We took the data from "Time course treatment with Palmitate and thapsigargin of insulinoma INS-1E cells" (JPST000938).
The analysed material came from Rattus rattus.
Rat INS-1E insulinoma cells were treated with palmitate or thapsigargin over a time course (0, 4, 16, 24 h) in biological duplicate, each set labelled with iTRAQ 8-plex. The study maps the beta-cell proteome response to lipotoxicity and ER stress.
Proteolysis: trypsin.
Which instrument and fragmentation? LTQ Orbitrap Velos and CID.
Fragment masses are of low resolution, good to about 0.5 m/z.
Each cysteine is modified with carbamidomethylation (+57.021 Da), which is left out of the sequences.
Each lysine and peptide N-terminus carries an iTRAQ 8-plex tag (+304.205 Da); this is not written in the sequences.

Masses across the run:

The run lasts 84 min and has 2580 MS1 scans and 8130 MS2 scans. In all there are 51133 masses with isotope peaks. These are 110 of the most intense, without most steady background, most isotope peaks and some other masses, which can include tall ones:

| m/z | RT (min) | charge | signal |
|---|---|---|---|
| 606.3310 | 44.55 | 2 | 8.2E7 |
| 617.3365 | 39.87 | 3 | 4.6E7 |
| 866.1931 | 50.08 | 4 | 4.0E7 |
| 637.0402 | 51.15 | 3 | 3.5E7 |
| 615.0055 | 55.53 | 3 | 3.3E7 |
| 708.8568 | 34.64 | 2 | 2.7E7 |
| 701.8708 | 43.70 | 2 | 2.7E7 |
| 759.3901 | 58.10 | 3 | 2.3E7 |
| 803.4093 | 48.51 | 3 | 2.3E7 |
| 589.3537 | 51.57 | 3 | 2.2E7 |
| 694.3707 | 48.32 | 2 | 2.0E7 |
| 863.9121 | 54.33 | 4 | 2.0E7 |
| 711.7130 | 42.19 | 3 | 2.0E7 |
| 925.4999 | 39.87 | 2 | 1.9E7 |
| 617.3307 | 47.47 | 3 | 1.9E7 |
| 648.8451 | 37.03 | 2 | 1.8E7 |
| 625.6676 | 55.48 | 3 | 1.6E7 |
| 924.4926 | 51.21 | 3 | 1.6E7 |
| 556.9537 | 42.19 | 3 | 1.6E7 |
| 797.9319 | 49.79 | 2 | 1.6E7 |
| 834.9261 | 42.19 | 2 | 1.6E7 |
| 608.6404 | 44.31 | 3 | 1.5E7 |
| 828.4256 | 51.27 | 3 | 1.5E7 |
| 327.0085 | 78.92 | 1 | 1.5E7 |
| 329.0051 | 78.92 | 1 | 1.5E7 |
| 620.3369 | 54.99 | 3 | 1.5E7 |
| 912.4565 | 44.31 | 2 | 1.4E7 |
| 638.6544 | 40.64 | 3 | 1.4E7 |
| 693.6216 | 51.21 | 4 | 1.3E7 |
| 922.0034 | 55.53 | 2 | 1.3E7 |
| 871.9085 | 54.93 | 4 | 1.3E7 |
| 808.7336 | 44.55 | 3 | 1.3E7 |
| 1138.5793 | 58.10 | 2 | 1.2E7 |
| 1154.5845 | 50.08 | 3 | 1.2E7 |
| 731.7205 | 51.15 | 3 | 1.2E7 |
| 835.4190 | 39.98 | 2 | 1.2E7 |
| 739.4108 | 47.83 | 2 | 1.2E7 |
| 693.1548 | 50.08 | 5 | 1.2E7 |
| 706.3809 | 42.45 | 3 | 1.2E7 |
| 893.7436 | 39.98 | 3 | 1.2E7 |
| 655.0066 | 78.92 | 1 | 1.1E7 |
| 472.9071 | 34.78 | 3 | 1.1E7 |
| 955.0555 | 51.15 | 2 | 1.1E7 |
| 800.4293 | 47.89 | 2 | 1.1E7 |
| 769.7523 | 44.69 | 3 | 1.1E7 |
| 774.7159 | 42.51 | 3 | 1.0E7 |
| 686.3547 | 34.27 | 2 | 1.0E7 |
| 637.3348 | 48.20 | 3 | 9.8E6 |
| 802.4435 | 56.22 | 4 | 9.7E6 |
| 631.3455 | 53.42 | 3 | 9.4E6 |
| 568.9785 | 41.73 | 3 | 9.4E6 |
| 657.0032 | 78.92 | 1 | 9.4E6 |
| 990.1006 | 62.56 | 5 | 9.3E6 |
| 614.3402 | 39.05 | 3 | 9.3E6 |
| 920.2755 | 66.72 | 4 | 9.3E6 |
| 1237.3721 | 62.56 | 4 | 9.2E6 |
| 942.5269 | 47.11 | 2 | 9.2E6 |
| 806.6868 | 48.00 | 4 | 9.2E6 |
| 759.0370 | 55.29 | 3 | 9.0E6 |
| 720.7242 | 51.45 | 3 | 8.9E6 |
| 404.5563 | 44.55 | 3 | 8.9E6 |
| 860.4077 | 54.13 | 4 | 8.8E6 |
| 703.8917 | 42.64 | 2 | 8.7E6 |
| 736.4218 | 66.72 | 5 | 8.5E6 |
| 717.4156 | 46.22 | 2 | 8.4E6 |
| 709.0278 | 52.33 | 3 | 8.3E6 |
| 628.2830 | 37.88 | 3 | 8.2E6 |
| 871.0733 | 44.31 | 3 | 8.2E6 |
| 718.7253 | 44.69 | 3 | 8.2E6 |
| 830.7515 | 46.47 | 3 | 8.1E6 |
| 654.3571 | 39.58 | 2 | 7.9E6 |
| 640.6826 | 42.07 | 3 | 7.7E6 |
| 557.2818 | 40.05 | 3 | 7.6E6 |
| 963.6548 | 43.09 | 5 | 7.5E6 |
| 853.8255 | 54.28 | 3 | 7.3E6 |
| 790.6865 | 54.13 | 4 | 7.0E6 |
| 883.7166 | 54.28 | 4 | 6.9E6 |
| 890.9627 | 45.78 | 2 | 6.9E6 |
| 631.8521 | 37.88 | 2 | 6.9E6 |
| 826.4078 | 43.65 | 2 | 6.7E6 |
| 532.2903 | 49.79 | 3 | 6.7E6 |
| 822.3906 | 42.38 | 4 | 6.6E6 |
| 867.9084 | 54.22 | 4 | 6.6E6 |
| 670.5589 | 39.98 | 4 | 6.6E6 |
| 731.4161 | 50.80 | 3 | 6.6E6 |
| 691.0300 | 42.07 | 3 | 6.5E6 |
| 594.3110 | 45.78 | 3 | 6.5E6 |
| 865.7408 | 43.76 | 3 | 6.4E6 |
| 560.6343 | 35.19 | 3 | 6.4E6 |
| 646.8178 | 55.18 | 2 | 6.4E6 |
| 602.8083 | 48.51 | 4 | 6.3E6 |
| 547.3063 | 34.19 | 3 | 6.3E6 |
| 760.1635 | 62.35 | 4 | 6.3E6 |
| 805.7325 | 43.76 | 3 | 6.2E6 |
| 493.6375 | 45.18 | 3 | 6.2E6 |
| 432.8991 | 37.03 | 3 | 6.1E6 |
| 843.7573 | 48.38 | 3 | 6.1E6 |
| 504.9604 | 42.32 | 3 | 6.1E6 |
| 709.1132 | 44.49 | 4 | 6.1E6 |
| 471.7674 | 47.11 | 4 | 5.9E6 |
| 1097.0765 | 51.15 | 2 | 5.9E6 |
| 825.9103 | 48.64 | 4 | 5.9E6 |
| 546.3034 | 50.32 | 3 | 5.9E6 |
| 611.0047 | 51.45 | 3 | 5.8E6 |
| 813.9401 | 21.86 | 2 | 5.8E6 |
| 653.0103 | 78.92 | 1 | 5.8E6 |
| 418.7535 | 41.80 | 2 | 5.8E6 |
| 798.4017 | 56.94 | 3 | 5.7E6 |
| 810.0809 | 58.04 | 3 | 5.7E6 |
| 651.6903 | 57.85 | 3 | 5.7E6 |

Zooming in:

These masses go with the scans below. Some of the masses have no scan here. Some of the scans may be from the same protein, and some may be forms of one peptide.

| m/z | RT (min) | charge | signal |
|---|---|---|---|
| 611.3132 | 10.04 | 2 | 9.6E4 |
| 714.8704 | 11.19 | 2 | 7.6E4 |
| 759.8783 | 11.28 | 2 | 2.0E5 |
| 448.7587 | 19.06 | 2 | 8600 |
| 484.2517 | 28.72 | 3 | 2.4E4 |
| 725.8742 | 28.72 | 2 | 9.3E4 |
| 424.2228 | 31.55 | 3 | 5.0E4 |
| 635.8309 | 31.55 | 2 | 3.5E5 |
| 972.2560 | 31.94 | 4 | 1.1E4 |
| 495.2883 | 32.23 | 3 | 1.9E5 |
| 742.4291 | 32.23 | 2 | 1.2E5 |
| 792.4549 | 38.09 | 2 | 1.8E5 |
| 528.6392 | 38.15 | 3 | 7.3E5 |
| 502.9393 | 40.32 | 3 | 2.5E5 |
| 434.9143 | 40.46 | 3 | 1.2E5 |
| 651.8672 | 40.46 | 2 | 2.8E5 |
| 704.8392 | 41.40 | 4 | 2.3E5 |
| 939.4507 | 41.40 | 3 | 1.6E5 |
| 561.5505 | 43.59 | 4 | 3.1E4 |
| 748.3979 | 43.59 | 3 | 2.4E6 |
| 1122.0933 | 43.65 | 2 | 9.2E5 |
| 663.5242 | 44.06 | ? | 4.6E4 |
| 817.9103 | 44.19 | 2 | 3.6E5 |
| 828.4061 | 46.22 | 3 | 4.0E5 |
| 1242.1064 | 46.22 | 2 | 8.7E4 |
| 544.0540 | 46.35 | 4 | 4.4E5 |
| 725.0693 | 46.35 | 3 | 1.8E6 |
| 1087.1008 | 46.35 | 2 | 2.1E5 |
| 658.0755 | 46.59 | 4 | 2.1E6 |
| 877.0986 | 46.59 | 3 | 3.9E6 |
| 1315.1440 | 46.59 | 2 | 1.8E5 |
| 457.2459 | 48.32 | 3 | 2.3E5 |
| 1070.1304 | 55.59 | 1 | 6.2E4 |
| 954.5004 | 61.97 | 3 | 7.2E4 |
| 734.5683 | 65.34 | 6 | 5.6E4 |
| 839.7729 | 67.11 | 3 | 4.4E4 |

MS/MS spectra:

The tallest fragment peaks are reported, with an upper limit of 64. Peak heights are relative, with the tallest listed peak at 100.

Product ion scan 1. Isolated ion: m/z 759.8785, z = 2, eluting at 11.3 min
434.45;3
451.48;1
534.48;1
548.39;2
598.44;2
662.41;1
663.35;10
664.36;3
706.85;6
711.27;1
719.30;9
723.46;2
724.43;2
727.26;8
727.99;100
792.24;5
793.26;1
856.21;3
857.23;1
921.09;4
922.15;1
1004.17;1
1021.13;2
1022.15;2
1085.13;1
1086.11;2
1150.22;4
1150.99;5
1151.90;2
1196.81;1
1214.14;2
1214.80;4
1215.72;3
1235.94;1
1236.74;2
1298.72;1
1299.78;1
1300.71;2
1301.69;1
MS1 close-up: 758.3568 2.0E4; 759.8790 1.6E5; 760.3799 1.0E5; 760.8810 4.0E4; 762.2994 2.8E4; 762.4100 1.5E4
Plausible peptides: {"ENDEEM(ox)K": "90%"}
From: Bromodomain containing 1 (Brd1, D3ZUW8, Rattus norvegicus)
Assignments:
727.26 y3
856.21 y4
663.35 b3
792.24 b4
664.36 b3 iso1
793.26 b4 iso1
857.23 y4 iso1

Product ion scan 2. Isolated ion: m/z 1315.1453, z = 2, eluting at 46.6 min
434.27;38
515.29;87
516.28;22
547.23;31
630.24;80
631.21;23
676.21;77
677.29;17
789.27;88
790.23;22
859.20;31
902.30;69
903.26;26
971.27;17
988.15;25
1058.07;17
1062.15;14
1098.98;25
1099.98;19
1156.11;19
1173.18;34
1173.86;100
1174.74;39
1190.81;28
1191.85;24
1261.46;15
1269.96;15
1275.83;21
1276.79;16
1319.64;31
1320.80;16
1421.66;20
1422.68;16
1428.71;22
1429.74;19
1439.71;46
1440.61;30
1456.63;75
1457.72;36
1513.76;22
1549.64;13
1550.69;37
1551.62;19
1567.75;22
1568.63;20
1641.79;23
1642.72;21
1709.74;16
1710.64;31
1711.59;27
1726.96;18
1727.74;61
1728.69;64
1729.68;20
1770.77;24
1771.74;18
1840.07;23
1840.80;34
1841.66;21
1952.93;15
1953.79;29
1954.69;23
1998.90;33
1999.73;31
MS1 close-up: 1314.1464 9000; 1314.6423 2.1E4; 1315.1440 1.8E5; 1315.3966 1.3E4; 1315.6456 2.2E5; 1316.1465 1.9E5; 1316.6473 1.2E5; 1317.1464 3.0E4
Plausible peptides: {"EIELLCQEHGQENDDLVQR": "99%"}
From: Microtubule-associated protein RP/EB family member 2 (Mapre2, Q3B8Q0, Rattus norvegicus)
Assignments:
515.29 y4
630.24 y5
859.20 y7
988.15 y8
1173.18 y10
1439.71 y12
1567.75 y13
1727.74 y14
1840.80 y15
1953.79 y16
434.27 b1
547.23 b2
676.21 b3
789.27 b4
902.30 b5
1319.64 b8
1456.63 b9
1513.76 b10
1641.79 b11
1770.77 b12
1058.07 b15++
971.27 y8-NH3
1549.64 y13-H2O
1428.71 a9
516.28 y4 iso1
631.21 y5 iso1
677.29 b3 iso1
790.23 b4 iso1
903.26 b5 iso1
1320.80 b8 iso1
1440.61 y12 iso1
1457.72 b9 iso1
1568.63 y13 iso1
1642.72 b11 iso1
1728.69 y14 iso1
1771.74 b12 iso1
1841.66 y15 iso1
1954.69 y16 iso1

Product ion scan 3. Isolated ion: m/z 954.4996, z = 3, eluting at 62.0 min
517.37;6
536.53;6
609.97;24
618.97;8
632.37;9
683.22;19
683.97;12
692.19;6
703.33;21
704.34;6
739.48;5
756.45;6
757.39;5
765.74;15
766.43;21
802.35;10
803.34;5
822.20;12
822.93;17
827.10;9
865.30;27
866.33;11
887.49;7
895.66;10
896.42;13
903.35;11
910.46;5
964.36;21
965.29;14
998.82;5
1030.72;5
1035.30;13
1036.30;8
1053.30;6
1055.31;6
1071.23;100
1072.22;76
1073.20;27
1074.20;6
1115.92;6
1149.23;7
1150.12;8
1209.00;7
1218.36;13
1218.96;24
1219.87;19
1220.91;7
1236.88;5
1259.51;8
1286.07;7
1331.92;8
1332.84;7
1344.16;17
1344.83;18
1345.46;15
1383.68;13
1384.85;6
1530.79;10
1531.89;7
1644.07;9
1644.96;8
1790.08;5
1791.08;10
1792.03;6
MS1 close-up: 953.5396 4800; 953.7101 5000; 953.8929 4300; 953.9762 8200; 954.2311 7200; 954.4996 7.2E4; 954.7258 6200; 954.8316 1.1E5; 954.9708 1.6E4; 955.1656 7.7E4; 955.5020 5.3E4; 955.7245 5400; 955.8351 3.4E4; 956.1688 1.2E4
Plausible peptides: {"FQDAVVANSFFIM(ox)PATVADATAVR": "99%"}
From: E3 ubiquitin-protein ligase UBR4 (Ubr4, Q2TL32, Rattus norvegicus)
Assignments:
517.37 y5
632.37 y6
703.33 y7
802.35 y8
903.35 y9
609.97 y12++
998.82 y19++
766.43 b4
865.30 b5
964.36 b6
1035.30 b7
1383.68 b10
1530.79 b11
765.74 b11++
822.93 b12++
896.42 b13++
1030.72 b16++
1344.16 b23++
1053.30 y11-H2O
1071.23 y11 or b17-H2O++
1218.36 y12 or b9-H2O
704.34 y7 iso1
803.34 y8 iso1
866.33 b5 iso1
965.29 b6 iso1
1036.30 b7 iso1
1384.85 b10 iso1
1531.89 b11 iso1

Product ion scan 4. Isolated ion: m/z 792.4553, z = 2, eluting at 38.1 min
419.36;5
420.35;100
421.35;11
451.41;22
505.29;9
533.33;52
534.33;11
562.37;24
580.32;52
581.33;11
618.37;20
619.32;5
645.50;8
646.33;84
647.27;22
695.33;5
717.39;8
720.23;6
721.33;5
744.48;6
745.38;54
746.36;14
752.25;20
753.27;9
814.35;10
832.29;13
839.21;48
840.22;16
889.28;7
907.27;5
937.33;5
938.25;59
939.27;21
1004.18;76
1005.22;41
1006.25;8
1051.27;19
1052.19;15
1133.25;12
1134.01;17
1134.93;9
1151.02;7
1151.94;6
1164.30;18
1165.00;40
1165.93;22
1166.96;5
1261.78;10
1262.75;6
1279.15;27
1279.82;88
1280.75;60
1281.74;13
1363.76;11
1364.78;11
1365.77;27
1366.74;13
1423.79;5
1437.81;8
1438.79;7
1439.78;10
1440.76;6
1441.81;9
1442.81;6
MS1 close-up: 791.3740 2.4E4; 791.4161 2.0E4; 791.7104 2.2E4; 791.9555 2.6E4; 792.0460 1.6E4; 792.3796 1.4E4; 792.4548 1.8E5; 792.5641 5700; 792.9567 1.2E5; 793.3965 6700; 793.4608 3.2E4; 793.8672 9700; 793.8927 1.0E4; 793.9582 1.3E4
Plausible peptides: {"DLIVSGDEK": "99%"}
From: Gem-associated protein 5 (Gemin5, D3ZGD0, Rattus norvegicus)
Assignments:
451.41 y1
580.32 y2
695.33 y3
752.25 y4
839.21 y5
938.25 y6
1051.27 y7
533.33 b2
646.33 b3
745.38 b4
832.29 b5
889.28 b6
814.35 b5-H2O
505.29 a2
618.37 a3
717.39 a4
420.35 b1 or y5++
534.33 b2 iso1
581.33 y2 iso1
647.27 b3 iso1
746.36 b4 iso1
753.27 y4 iso1
840.22 y5 iso1
939.27 y6 iso1
1052.19 y7 iso1

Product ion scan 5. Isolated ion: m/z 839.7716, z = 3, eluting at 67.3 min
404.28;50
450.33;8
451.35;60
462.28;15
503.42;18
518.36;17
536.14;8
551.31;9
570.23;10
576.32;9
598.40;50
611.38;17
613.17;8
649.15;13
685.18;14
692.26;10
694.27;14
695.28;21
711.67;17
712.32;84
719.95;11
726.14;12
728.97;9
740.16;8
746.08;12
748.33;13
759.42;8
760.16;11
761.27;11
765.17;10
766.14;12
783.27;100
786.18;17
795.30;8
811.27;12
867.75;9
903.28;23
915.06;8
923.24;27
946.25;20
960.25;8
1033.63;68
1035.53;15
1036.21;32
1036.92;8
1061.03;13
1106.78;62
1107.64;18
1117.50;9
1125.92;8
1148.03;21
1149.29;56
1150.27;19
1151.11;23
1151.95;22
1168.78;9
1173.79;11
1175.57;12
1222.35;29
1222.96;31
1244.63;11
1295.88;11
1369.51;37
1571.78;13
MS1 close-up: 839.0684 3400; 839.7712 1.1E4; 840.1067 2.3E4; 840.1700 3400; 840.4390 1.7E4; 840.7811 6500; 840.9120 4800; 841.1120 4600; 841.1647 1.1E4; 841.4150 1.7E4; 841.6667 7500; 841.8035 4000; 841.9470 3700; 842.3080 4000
Plausible peptides: {"VVQEYIDAFSDYANFK": "99%"}
From: Receptor-type tyrosine-protein phosphatase alpha (Ptpra, Q03348, Rattus norvegicus)
Assignments:
451.35 y1
598.40 y2
712.32 y3
783.27 y4
946.25 y5
404.28 b1
503.42 b2
760.16 b4
923.24 b5
1036.21 b6
1369.51 b9
685.18 b9++
728.97 b10++
1571.78 b11
786.18 b11++
867.75 b12++
903.28 b13++
960.25 b14++
1033.63 b15++
694.27 y3-H2O
695.28 y3-NH3
719.95 b10-H2O++

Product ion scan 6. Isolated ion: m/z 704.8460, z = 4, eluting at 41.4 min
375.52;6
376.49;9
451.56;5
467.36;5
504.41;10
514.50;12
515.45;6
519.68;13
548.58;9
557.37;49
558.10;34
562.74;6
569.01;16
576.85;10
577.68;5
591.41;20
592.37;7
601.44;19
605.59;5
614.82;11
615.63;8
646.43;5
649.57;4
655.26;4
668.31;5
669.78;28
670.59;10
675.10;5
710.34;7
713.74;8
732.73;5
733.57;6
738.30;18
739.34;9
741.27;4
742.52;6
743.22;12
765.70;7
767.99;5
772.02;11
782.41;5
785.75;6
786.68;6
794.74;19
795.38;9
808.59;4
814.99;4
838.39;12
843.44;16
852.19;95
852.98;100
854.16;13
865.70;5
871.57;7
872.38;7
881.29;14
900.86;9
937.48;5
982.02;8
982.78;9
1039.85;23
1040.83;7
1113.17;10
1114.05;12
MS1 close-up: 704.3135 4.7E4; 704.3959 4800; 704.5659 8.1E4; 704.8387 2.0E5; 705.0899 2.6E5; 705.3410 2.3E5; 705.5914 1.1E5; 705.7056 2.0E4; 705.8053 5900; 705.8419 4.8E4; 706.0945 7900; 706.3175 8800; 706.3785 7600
Plausible peptides: {"TQAKDGESYDPYDFSEAER": "90%"}
From: DNA replication licensing factor MCM3 (Mcm3, D3ZFP4, Rattus norvegicus)
Assignments:
504.41 y4
591.41 y5
738.30 y6
557.37 y9++
614.82 y10++
519.68 b4++
576.85 b5++
669.78 b7++
713.74 b8++
852.19 b10++
900.86 b11++
982.78 b12++
1039.85 b13++
843.44 b10-H2O++
795.38 b9++ or y13-H2O++
592.37 y5 iso1
739.34 y6 iso1

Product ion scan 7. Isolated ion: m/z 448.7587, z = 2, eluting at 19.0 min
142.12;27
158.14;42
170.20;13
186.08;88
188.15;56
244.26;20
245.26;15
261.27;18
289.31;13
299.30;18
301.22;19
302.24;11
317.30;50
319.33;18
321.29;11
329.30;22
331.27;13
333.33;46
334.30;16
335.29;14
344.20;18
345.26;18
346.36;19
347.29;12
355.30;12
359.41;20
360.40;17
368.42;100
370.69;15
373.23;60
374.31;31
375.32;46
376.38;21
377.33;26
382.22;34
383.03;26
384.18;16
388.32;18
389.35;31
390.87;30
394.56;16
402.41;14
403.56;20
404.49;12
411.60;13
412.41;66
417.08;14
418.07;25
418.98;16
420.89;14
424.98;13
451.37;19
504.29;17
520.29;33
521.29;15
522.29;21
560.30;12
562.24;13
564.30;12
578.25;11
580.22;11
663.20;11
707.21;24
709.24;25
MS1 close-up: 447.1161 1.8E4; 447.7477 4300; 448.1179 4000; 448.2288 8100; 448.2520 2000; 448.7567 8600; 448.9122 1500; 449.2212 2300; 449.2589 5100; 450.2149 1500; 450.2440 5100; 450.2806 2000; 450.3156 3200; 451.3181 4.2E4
Plausible peptides: not identified

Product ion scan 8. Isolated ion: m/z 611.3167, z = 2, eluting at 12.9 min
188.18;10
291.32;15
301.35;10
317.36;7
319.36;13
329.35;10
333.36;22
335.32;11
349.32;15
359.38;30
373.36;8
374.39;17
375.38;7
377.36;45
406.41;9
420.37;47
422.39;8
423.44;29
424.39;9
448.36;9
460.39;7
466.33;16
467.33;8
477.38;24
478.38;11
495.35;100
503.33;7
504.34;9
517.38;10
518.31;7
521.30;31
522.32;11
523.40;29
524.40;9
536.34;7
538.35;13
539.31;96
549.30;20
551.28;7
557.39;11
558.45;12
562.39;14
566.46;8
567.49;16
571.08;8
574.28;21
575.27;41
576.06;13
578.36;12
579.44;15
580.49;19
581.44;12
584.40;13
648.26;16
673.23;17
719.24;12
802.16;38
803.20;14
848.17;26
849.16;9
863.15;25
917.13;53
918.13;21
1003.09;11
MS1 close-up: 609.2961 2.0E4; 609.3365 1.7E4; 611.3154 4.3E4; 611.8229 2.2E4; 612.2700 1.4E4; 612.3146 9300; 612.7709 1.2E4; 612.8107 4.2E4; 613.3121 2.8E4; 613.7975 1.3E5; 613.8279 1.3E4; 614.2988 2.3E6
Plausible peptides: {"DEVAEAQR": "45%"}
From: E3 ubiquitin-protein ligase RNF10 (Rnf10, Q5XI59, Rattus norvegicus), if the peptide is right
Assignments:
374.39 y3
503.33 y4
574.28 y5
673.23 y6
802.16 y7
420.37 b1
549.30 b2
648.26 b3
719.24 b4
521.30 a2
803.20 y7 iso1

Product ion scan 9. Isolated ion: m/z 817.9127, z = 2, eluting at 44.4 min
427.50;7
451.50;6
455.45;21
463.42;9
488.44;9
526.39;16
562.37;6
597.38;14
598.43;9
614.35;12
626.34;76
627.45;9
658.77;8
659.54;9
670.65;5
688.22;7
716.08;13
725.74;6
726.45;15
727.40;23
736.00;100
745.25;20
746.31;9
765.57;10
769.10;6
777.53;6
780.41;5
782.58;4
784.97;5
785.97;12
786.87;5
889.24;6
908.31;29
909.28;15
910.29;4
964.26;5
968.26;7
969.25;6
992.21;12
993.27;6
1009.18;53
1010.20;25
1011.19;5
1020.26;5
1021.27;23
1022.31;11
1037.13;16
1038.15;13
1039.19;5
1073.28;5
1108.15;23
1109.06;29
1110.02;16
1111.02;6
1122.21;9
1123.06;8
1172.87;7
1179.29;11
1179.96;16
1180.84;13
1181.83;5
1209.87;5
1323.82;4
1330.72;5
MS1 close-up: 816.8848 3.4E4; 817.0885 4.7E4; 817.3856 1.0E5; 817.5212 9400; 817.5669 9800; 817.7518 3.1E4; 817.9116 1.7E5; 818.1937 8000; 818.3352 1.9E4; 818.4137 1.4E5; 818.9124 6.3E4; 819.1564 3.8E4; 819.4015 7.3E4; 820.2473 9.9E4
Plausible peptides: no reliable match

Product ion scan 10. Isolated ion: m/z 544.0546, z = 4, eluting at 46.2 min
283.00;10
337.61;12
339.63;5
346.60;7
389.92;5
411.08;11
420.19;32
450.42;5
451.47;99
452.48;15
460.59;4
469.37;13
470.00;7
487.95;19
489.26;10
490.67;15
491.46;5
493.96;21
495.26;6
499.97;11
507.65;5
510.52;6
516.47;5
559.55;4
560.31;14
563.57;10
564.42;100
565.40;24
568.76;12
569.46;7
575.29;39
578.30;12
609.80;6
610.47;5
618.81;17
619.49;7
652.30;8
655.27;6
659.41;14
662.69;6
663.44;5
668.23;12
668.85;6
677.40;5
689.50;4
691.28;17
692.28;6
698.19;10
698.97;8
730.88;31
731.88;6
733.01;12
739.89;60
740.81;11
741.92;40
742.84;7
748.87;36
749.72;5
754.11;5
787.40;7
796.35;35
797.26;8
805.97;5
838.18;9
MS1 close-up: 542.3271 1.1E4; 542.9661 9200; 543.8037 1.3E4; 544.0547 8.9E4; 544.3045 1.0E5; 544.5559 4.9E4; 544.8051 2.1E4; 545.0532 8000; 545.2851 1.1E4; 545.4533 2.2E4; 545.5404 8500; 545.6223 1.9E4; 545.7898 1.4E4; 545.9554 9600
Plausible peptides: {"DASLM(ox)VTNDGATILK": "99%"}
From: T-complex protein 1 subunit beta (Cct2, Q5XIM9, Rattus norvegicus)
Assignments:
451.47 y1
564.42 y2
677.40 y3
618.81 y9++
741.92 y11++
420.19 b1
578.30 b3
691.28 b4
469.37 b6++
698.19 b11++
748.87 b12++
733.01 y11-H2O++
560.31 b3-H2O
739.89 b12-H2O++
796.35 b13-H2O++
659.41 y10-H2O++ or y3-H2O
452.48 y1 iso1
565.40 y2 iso1
692.28 b4 iso1

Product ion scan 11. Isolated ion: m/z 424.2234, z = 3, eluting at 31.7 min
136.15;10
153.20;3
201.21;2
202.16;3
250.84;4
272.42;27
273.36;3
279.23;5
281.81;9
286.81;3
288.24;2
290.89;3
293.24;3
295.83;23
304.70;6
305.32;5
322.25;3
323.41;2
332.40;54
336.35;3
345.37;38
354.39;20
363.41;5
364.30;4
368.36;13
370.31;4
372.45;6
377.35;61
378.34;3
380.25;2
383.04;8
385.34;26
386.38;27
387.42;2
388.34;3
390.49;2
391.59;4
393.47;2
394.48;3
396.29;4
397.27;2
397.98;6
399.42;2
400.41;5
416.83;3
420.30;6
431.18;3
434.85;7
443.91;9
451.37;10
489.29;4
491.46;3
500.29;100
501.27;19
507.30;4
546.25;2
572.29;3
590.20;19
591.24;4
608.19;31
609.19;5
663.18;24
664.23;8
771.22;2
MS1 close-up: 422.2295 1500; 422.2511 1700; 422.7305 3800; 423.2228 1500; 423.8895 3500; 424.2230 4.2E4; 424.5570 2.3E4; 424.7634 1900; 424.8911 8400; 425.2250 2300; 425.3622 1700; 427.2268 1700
Plausible peptides: {"DSTYDLPR": "99%"}
From: GRB2-associated-binding protein 2 (Gab2, Q9EQH1, Rattus norvegicus)
Assignments:
272.42 y2
385.34 y3
250.84 y4++
663.18 y5
332.40 y5++
420.30 b1
507.30 b2
608.19 b3
386.38 b4++
443.91 b5++
368.36 y3-NH3
489.29 b2-H2O
590.20 b3-H2O
377.35 b4-H2O++
500.29 y4 or b6++
136.15 immonium Y
591.24 b3-H2O iso1
609.19 b3 iso1
664.23 y5 iso1

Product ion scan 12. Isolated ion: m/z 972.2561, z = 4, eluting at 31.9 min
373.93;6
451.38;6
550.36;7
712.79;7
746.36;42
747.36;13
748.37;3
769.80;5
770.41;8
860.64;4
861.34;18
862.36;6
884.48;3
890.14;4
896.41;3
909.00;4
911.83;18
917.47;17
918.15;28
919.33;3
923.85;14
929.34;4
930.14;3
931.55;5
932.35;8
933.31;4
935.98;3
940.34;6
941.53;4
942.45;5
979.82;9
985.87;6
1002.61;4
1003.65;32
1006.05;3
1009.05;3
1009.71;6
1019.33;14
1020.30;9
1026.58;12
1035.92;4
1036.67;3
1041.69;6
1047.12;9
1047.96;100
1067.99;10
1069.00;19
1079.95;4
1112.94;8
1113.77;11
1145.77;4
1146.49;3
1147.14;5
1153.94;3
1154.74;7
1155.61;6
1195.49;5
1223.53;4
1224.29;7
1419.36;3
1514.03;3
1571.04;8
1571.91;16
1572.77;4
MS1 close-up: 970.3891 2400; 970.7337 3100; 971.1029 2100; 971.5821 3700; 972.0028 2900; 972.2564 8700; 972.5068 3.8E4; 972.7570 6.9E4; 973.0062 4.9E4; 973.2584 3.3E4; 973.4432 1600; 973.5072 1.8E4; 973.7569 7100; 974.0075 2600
Plausible peptides: {"EKEEETKM(ox)SNGDGSESTVSADPVVK": "90%"}
From: WASH complex subunit 4 (Washc4, D4A7I6, Rattus norvegicus)
Assignments:
550.36 y2
746.36 y4
861.34 y5
932.35 y6
1019.33 y7
1067.99 b10++
1153.94 b12++
1571.04 b21++
1047.96 b21+++
917.47 b17-H2O+++
747.36 y4 iso1
862.36 y5 iso1
1020.30 y7 iso1

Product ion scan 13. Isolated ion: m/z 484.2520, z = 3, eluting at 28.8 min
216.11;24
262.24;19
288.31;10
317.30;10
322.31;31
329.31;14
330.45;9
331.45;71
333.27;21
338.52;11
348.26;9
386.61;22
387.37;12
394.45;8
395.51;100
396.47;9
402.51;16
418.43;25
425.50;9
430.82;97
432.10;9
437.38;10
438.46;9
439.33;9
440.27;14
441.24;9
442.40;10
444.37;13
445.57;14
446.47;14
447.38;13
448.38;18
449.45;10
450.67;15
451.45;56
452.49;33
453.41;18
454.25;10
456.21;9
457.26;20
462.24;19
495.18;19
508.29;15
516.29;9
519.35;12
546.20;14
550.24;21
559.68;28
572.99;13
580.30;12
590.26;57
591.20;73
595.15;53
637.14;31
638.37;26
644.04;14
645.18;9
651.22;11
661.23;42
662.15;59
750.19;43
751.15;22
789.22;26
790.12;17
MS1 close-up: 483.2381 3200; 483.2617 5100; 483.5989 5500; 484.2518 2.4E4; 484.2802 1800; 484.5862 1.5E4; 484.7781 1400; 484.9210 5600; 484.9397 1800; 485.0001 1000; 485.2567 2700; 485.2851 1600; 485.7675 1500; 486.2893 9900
Plausible peptides: {"GDLAQAEEASR": "99%"}
From: Proline rich transmembrane protein 1B (Prrt1b, M0RCN8, Rattus norvegicus)
Assignments:
262.24 y2
333.27 y3
462.24 y4
591.20 y5
662.15 y6
331.45 y6++
590.26 b3
661.23 b4
430.82 b6++
495.18 b7++
559.68 b8++
595.15 b9++
395.51 y7++ or b5++

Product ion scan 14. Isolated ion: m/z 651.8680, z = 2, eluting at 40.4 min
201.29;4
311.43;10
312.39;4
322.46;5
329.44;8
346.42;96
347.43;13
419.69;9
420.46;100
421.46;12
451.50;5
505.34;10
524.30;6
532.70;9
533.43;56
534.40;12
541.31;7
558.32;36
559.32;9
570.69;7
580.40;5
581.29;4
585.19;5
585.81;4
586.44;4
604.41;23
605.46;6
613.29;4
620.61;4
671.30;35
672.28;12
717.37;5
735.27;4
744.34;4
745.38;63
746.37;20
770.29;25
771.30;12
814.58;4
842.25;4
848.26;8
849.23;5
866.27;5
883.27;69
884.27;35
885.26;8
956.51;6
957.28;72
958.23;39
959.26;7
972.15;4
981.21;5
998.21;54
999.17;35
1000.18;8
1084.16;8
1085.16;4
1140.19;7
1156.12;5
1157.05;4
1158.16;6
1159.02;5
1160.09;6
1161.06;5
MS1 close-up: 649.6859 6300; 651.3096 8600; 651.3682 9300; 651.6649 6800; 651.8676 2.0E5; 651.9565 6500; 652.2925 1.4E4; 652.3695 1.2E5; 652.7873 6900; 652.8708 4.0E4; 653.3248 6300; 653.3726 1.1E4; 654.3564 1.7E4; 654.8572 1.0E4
Plausible peptides: {"DLVLPDGNR": "99%"}
From: RNA-binding protein 5 (Rbm5, B2GV05, Rattus norvegicus)
Assignments:
346.42 y3
558.32 y5
671.30 y6
770.29 y7
883.27 y8
420.46 b1
533.43 b2
745.38 b4
957.28 b6
541.31 y5-NH3
505.34 a2
604.41 a3
814.58 a5
421.46 b1 iso1
534.40 b2 iso1
559.32 y5 iso1
672.28 y6 iso1
746.37 b4 iso1
771.30 y7 iso1
884.27 y8 iso1
958.23 b6 iso1

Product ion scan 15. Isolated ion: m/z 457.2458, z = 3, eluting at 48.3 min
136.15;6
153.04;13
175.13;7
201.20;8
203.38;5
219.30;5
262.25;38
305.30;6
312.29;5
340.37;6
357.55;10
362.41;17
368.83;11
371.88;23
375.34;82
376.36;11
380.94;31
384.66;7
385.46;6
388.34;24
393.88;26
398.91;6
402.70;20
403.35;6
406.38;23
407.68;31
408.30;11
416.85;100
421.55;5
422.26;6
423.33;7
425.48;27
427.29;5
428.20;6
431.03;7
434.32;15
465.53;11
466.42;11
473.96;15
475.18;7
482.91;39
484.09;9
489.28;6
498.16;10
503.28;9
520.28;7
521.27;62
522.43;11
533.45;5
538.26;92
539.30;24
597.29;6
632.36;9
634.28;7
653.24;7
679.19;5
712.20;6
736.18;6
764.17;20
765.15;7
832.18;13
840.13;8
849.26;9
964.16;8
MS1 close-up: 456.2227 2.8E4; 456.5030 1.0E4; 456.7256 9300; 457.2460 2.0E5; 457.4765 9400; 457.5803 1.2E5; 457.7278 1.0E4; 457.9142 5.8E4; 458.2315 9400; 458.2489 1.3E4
Plausible peptides: {"TDLT(-h2o)DYLSR": "75%", "TDLTD(-h2o)YLSR": "10%"}
The doubt is over which residue is modified.
From: Cytochrome b-c1 complex subunit 1, mitochondrial (Uqcrc1, Q68FY0, Rattus norvegicus)
Assignments for the first candidate:
175.13 y1
262.25 y2
375.34 y3
538.26 y4
653.24 y5
368.83 y6++
425.48 y7++
482.91 y8++
406.38 b1
521.27 b2
634.28 b3
416.85 b5++
498.16 b6++
520.28 y4-H2O
473.96 y8-H2O++
503.28 b2-H2O
407.68 b5-H2O++
489.28 b6-H2O++
136.15 immonium Y
376.36 y3 iso1
522.43 b2 iso1
539.30 y4 iso1

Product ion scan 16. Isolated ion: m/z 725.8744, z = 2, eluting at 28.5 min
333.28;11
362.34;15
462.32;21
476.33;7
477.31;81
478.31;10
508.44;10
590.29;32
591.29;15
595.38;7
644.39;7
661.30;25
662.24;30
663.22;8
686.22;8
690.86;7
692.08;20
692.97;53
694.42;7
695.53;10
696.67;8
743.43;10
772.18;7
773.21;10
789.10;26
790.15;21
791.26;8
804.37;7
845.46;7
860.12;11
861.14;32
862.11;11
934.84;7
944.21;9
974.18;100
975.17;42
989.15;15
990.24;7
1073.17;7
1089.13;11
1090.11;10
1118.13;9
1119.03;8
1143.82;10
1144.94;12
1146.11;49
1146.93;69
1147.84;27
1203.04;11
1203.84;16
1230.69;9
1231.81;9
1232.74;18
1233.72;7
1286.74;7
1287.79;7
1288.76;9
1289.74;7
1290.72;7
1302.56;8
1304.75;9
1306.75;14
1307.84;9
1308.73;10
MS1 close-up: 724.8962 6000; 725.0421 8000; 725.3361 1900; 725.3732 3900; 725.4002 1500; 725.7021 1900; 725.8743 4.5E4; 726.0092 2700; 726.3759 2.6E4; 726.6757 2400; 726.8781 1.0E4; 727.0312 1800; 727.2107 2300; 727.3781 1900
Same neutral mass as scan 13, in a different charge state and at about the same time. The peaks in common include that scan's b3, b4, y3, y4 and y6.
Plausible peptides: {"GDLAQAEEASR": "99%"}
From: Proline rich transmembrane protein 1B (Prrt1b, M0RCN8, Rattus norvegicus)
Assignments:
333.28 y3
462.32 y4
662.24 y6
861.14 y8
974.18 y9
362.34 b1
477.31 b2
590.29 b3
661.30 b4
773.21 y7-NH3
478.31 b2 iso1
663.22 y6 iso1
862.11 y8 iso1
975.17 y9 iso1

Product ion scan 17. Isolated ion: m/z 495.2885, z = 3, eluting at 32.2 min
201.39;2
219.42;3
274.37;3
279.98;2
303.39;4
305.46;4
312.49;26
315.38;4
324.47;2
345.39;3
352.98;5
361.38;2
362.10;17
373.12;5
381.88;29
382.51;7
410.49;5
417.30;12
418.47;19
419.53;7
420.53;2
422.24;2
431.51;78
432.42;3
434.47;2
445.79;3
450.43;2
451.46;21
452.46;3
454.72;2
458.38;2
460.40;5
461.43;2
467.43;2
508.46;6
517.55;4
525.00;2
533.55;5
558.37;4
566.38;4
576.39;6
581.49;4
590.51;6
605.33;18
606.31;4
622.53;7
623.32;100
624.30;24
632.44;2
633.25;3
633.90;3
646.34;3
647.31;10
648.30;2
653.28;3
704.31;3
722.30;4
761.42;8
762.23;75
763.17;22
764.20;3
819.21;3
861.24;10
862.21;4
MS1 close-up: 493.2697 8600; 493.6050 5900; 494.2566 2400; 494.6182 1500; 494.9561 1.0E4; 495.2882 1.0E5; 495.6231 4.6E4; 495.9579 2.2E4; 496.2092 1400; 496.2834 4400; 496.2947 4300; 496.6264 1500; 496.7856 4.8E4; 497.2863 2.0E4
Plausible peptides: {"LASADVN(deam)GK": "98%"}
From: WD repeat domain 11 (Wdr11, A0A8I6ACB1, Rattus norvegicus)
Assignments:
451.46 y1
623.32 y3
312.49 y3++
722.30 y4
362.10 y4++
418.47 b1
576.39 b3
647.31 b4
762.23 b5
381.88 b5++
861.24 b6
431.51 b6++
605.33 y3-H2O
558.37 b3-H2O
419.53 b1 iso1
452.46 y1 iso1
624.30 y3 iso1
648.30 b4 iso1
763.17 b5 iso1
862.21 b6 iso1

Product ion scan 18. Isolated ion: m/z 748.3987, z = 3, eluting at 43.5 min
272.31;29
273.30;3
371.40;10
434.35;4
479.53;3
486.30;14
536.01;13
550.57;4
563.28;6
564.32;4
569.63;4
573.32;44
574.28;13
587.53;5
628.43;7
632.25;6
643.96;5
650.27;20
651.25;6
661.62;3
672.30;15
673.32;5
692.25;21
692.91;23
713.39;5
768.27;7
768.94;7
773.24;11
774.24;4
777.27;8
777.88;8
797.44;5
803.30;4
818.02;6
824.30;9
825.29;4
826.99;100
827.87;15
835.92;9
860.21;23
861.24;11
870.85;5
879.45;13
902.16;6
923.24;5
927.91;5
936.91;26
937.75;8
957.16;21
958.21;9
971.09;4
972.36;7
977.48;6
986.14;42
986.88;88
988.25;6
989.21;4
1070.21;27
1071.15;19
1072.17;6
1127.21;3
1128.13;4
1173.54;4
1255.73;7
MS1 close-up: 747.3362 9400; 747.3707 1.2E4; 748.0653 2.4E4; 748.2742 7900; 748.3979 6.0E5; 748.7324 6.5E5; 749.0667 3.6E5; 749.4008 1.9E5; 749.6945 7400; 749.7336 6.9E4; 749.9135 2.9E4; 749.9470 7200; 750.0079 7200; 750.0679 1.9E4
Plausible peptides: {"EESPPLIGQQSTVSDVPR": "99%"}
From: Fibronectin (Fn1, P04937, Rattus norvegicus)
Assignments:
272.31 y2
371.40 y3
486.30 y4
573.32 y5
672.30 y6
773.24 y7
860.21 y8
1173.54 y11
587.53 y11++
643.96 y12++
797.44 y15++
434.35 b1
563.28 b2
650.27 b3
536.01 b7++
1255.73 b9
628.43 b9++
692.25 b10++
835.92 b13++
879.45 b14++
936.91 b15++
986.88 b16++
632.25 b3-H2O
777.27 b12-H2O++
826.99 b13-H2O++
977.48 b16-H2O++
574.28 y5 iso1
651.25 b3 iso1
673.32 y6 iso1
774.24 y7 iso1
861.24 y8 iso1

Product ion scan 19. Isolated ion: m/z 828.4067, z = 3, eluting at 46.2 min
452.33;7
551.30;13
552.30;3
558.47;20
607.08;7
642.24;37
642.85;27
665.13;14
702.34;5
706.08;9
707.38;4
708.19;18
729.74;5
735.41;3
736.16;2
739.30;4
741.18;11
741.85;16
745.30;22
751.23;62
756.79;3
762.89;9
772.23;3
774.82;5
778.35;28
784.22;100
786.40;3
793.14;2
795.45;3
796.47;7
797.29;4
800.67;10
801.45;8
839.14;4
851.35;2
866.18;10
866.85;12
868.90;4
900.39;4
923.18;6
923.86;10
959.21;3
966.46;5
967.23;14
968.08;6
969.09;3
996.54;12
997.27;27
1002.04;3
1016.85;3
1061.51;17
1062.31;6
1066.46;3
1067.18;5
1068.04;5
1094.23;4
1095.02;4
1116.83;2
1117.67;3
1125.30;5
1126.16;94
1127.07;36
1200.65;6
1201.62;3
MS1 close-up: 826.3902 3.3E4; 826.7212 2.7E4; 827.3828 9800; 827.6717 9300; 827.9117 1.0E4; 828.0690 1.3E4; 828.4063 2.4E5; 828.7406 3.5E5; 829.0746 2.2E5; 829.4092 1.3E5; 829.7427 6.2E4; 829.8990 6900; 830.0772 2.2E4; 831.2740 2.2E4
Plausible peptides: {"FVPPVDRPAPTYSNM(ox)EEVD": "99%"}
From: ubiquitinyl hydrolase 1 (Usp19, A0A0G2JVN4, Rattus norvegicus)
Assignments:
762.89 y13++
967.23 y17++
452.33 b1
551.30 b2
745.30 b4
558.47 b7++
642.24 b9++
741.85 b11++
866.85 b13++
923.86 b14++
997.27 b15++
1061.51 b16++
1126.16 b17++
552.30 b2 iso1

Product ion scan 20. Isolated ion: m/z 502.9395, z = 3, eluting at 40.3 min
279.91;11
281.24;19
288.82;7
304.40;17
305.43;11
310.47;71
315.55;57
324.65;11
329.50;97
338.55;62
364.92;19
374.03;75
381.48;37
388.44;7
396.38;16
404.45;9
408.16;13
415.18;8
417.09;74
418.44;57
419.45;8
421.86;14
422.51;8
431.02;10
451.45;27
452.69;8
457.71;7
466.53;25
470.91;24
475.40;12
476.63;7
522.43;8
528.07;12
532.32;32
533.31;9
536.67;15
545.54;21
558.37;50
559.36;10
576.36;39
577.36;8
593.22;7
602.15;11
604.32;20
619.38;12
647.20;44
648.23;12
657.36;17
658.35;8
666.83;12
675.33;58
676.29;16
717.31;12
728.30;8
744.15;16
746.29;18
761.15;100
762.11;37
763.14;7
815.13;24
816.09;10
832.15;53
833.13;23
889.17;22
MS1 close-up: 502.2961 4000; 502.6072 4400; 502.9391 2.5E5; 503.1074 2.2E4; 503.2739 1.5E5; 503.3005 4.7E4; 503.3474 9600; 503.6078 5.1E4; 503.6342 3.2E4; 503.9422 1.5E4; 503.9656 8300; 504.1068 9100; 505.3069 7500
Plausible peptides: {"IGTVANDDLER": "99%"}
From: NBAS subunit of NRZ tethering complex (Nbas, F1M0U5, Rattus norvegicus)
Assignments:
417.09 y3
532.32 y4
647.20 y5
761.15 y6
381.48 y6++
832.15 y7
466.53 y8++
475.40 b2
576.36 b3
288.82 b3++
675.33 b4
746.29 b5
374.03 b5++
602.15 b9++
666.83 b10++
657.36 b4-H2O
421.86 b6-H2O++
593.22 b9-H2O++
545.54 y10++ or b8++
533.31 y4 iso1
577.36 b3 iso1
648.23 y5 iso1
658.35 b4-H2O iso1
676.29 b4 iso1
762.11 y6 iso1
833.13 y7 iso1

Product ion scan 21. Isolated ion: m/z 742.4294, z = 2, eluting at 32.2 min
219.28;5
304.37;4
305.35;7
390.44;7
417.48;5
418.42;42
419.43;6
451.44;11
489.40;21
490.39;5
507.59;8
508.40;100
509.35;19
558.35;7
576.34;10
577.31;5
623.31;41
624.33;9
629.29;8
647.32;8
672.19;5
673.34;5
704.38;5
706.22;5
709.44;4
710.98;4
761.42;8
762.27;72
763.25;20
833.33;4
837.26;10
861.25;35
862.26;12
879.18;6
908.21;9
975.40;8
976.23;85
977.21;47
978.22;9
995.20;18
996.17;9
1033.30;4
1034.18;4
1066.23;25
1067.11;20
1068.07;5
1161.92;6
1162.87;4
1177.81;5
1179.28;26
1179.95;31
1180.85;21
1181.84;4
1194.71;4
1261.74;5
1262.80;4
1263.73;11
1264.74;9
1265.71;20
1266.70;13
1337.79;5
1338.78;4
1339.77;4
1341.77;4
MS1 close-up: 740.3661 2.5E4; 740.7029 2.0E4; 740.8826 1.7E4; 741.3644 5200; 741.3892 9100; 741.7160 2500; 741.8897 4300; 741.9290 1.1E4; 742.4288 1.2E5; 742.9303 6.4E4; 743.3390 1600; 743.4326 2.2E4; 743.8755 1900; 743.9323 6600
Same neutral mass as scan 17, at another charge and at about the same time. The peaks in common include scan 17's b1, b3, b4, b5, b6, y1 and y3.
Plausible peptides: {"LASADVN(deam)GK": "99%"}
From: WD repeat domain 11 (Wdr11, A0A8I6ACB1, Rattus norvegicus)
Assignments:
451.44 y1
508.40 y2
623.31 y3
837.26 y5
908.21 y6
995.20 y7
1066.23 y8
418.42 b1
576.34 b3
647.32 b4
762.27 b5
861.25 b6
976.23 b7
1033.30 b8
704.38 y4-H2O
558.35 b3-H2O
629.29 b4-H2O
833.33 a6
489.40 b2 or y7-H2O++
419.43 b1 iso1
509.35 y2 iso1
577.31 b3 iso1
624.33 y3 iso1
763.25 b5 iso1
862.26 b6 iso1
977.21 b7 iso1
996.17 y7 iso1
1067.11 y8 iso1

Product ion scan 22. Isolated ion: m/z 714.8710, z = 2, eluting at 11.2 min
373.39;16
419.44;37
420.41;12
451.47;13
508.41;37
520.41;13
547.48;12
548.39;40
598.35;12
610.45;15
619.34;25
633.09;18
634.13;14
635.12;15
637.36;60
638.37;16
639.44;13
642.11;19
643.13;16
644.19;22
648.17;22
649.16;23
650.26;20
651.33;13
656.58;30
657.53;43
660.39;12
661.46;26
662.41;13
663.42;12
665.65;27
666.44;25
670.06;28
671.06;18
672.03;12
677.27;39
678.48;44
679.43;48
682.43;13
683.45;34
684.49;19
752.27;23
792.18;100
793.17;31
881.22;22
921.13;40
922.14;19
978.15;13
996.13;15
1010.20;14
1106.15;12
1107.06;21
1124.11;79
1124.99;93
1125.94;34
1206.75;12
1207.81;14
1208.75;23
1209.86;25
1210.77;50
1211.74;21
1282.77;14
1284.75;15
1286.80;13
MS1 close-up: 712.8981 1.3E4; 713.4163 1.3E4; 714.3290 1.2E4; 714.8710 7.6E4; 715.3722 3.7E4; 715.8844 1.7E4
Plausible peptides: {"NEEDEGK": "99%"}
From: a variant or close relative of Heterogeneous nuclear ribonucleoprotein D0 (Hnrnpd, Q9JJ54, Rattus norvegicus)
Assignments:
451.47 y1
508.41 y2
637.36 y3
752.27 y4
881.22 y5
419.44 b1
548.39 b2
677.27 b3
792.18 b4
921.13 b5
619.34 y3-H2O
660.39 b3-NH3
520.41 a2
649.16 a3
420.41 b1 iso1
638.37 y3 iso1
793.17 b4 iso1
922.14 b5 iso1

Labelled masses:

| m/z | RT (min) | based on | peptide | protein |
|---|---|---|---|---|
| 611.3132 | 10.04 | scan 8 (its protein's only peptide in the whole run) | DEVAEAQR (only a guess) | Rnf10, if the peptide is right (rests on one peptide) |
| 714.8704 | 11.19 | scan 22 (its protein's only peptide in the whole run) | NEEDEGK | a variant or close relative of Hnrnpd (rests on one peptide) |
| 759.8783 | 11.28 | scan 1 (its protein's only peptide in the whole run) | ENDEEM(ox)K | Brd1 (rests on one peptide) |
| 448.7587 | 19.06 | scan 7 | unknown | - |
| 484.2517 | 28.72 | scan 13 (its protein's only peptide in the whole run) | GDLAQAEEASR | Prrt1b (rests on one peptide) |
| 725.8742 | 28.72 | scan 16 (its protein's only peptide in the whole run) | GDLAQAEEASR | Prrt1b (rests on one peptide) |
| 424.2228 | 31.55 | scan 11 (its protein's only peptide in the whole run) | DSTYDLPR | Gab2 (rests on one peptide) |
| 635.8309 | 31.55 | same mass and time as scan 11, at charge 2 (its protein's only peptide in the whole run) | DSTYDLPR | Gab2 (rests on one peptide) |
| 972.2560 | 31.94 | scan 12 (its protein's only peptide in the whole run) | EKEEETKM(ox)SNGDGSESTVSADPVVK | Washc4 (rests on one peptide) |
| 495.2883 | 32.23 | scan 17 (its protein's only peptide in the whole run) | LASADVN(deam)GK | Wdr11 (rests on one peptide) |
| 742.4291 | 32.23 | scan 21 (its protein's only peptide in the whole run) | LASADVN(deam)GK | Wdr11 (rests on one peptide) |
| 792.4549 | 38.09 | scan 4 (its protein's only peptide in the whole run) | DLIVSGDEK | Gemin5 (rests on one peptide) |
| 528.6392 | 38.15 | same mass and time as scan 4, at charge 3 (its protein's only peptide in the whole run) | DLIVSGDEK | Gemin5 (rests on one peptide) |
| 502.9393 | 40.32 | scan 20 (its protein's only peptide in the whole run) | IGTVANDDLER | Nbas (rests on one peptide) |
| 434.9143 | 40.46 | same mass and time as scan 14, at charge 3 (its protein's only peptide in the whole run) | DLVLPDGNR | Rbm5 (rests on one peptide) |
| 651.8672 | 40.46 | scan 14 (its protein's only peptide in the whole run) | DLVLPDGNR | Rbm5 (rests on one peptide) |
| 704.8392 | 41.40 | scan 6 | TQAKDGESYDPYDFSEAER | Mcm3 |
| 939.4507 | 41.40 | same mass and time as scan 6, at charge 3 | TQAKDGESYDPYDFSEAER | Mcm3 |
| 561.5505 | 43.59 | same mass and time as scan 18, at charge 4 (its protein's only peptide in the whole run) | EESPPLIGQQSTVSDVPR | Fn1 (rests on one peptide) |
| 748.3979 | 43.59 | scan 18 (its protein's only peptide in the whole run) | EESPPLIGQQSTVSDVPR | Fn1 (rests on one peptide) |
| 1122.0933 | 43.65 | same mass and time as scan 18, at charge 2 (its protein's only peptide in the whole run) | EESPPLIGQQSTVSDVPR | Fn1 (rests on one peptide) |
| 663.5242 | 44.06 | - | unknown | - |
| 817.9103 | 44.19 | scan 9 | unknown | - |
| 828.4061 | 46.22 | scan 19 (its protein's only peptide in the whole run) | FVPPVDRPAPTYSNM(ox)EEVD | Usp19 (rests on one peptide) |
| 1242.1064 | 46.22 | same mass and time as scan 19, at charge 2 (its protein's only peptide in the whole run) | FVPPVDRPAPTYSNM(ox)EEVD | Usp19 (rests on one peptide) |
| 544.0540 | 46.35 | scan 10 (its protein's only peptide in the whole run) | DASLM(ox)VTNDGATILK | Cct2 (rests on one peptide) |
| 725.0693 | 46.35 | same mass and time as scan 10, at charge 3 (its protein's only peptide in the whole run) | DASLM(ox)VTNDGATILK | Cct2 (rests on one peptide) |
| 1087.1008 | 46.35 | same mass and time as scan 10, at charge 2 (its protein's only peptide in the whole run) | DASLM(ox)VTNDGATILK | Cct2 (rests on one peptide) |
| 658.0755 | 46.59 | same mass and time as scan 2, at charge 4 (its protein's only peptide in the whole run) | EIELLCQEHGQENDDLVQR | Mapre2 (rests on one peptide) |
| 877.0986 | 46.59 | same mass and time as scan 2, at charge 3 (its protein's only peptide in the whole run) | EIELLCQEHGQENDDLVQR | Mapre2 (rests on one peptide) |
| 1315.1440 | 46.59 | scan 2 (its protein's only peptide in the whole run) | EIELLCQEHGQENDDLVQR | Mapre2 (rests on one peptide) |
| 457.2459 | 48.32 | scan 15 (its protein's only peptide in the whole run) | TDLT(-h2o)DYLSR (site uncertain) | Uqcrc1 (rests on one peptide) |
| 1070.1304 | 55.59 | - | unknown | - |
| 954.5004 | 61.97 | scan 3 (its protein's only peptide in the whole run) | FQDAVVANSFFIM(ox)PATVADATAVR | Ubr4 (rests on one peptide) |
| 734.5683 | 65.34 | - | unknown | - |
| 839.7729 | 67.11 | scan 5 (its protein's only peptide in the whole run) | VVQEYIDAFSDYANFK | Ptpra (rests on one peptide) |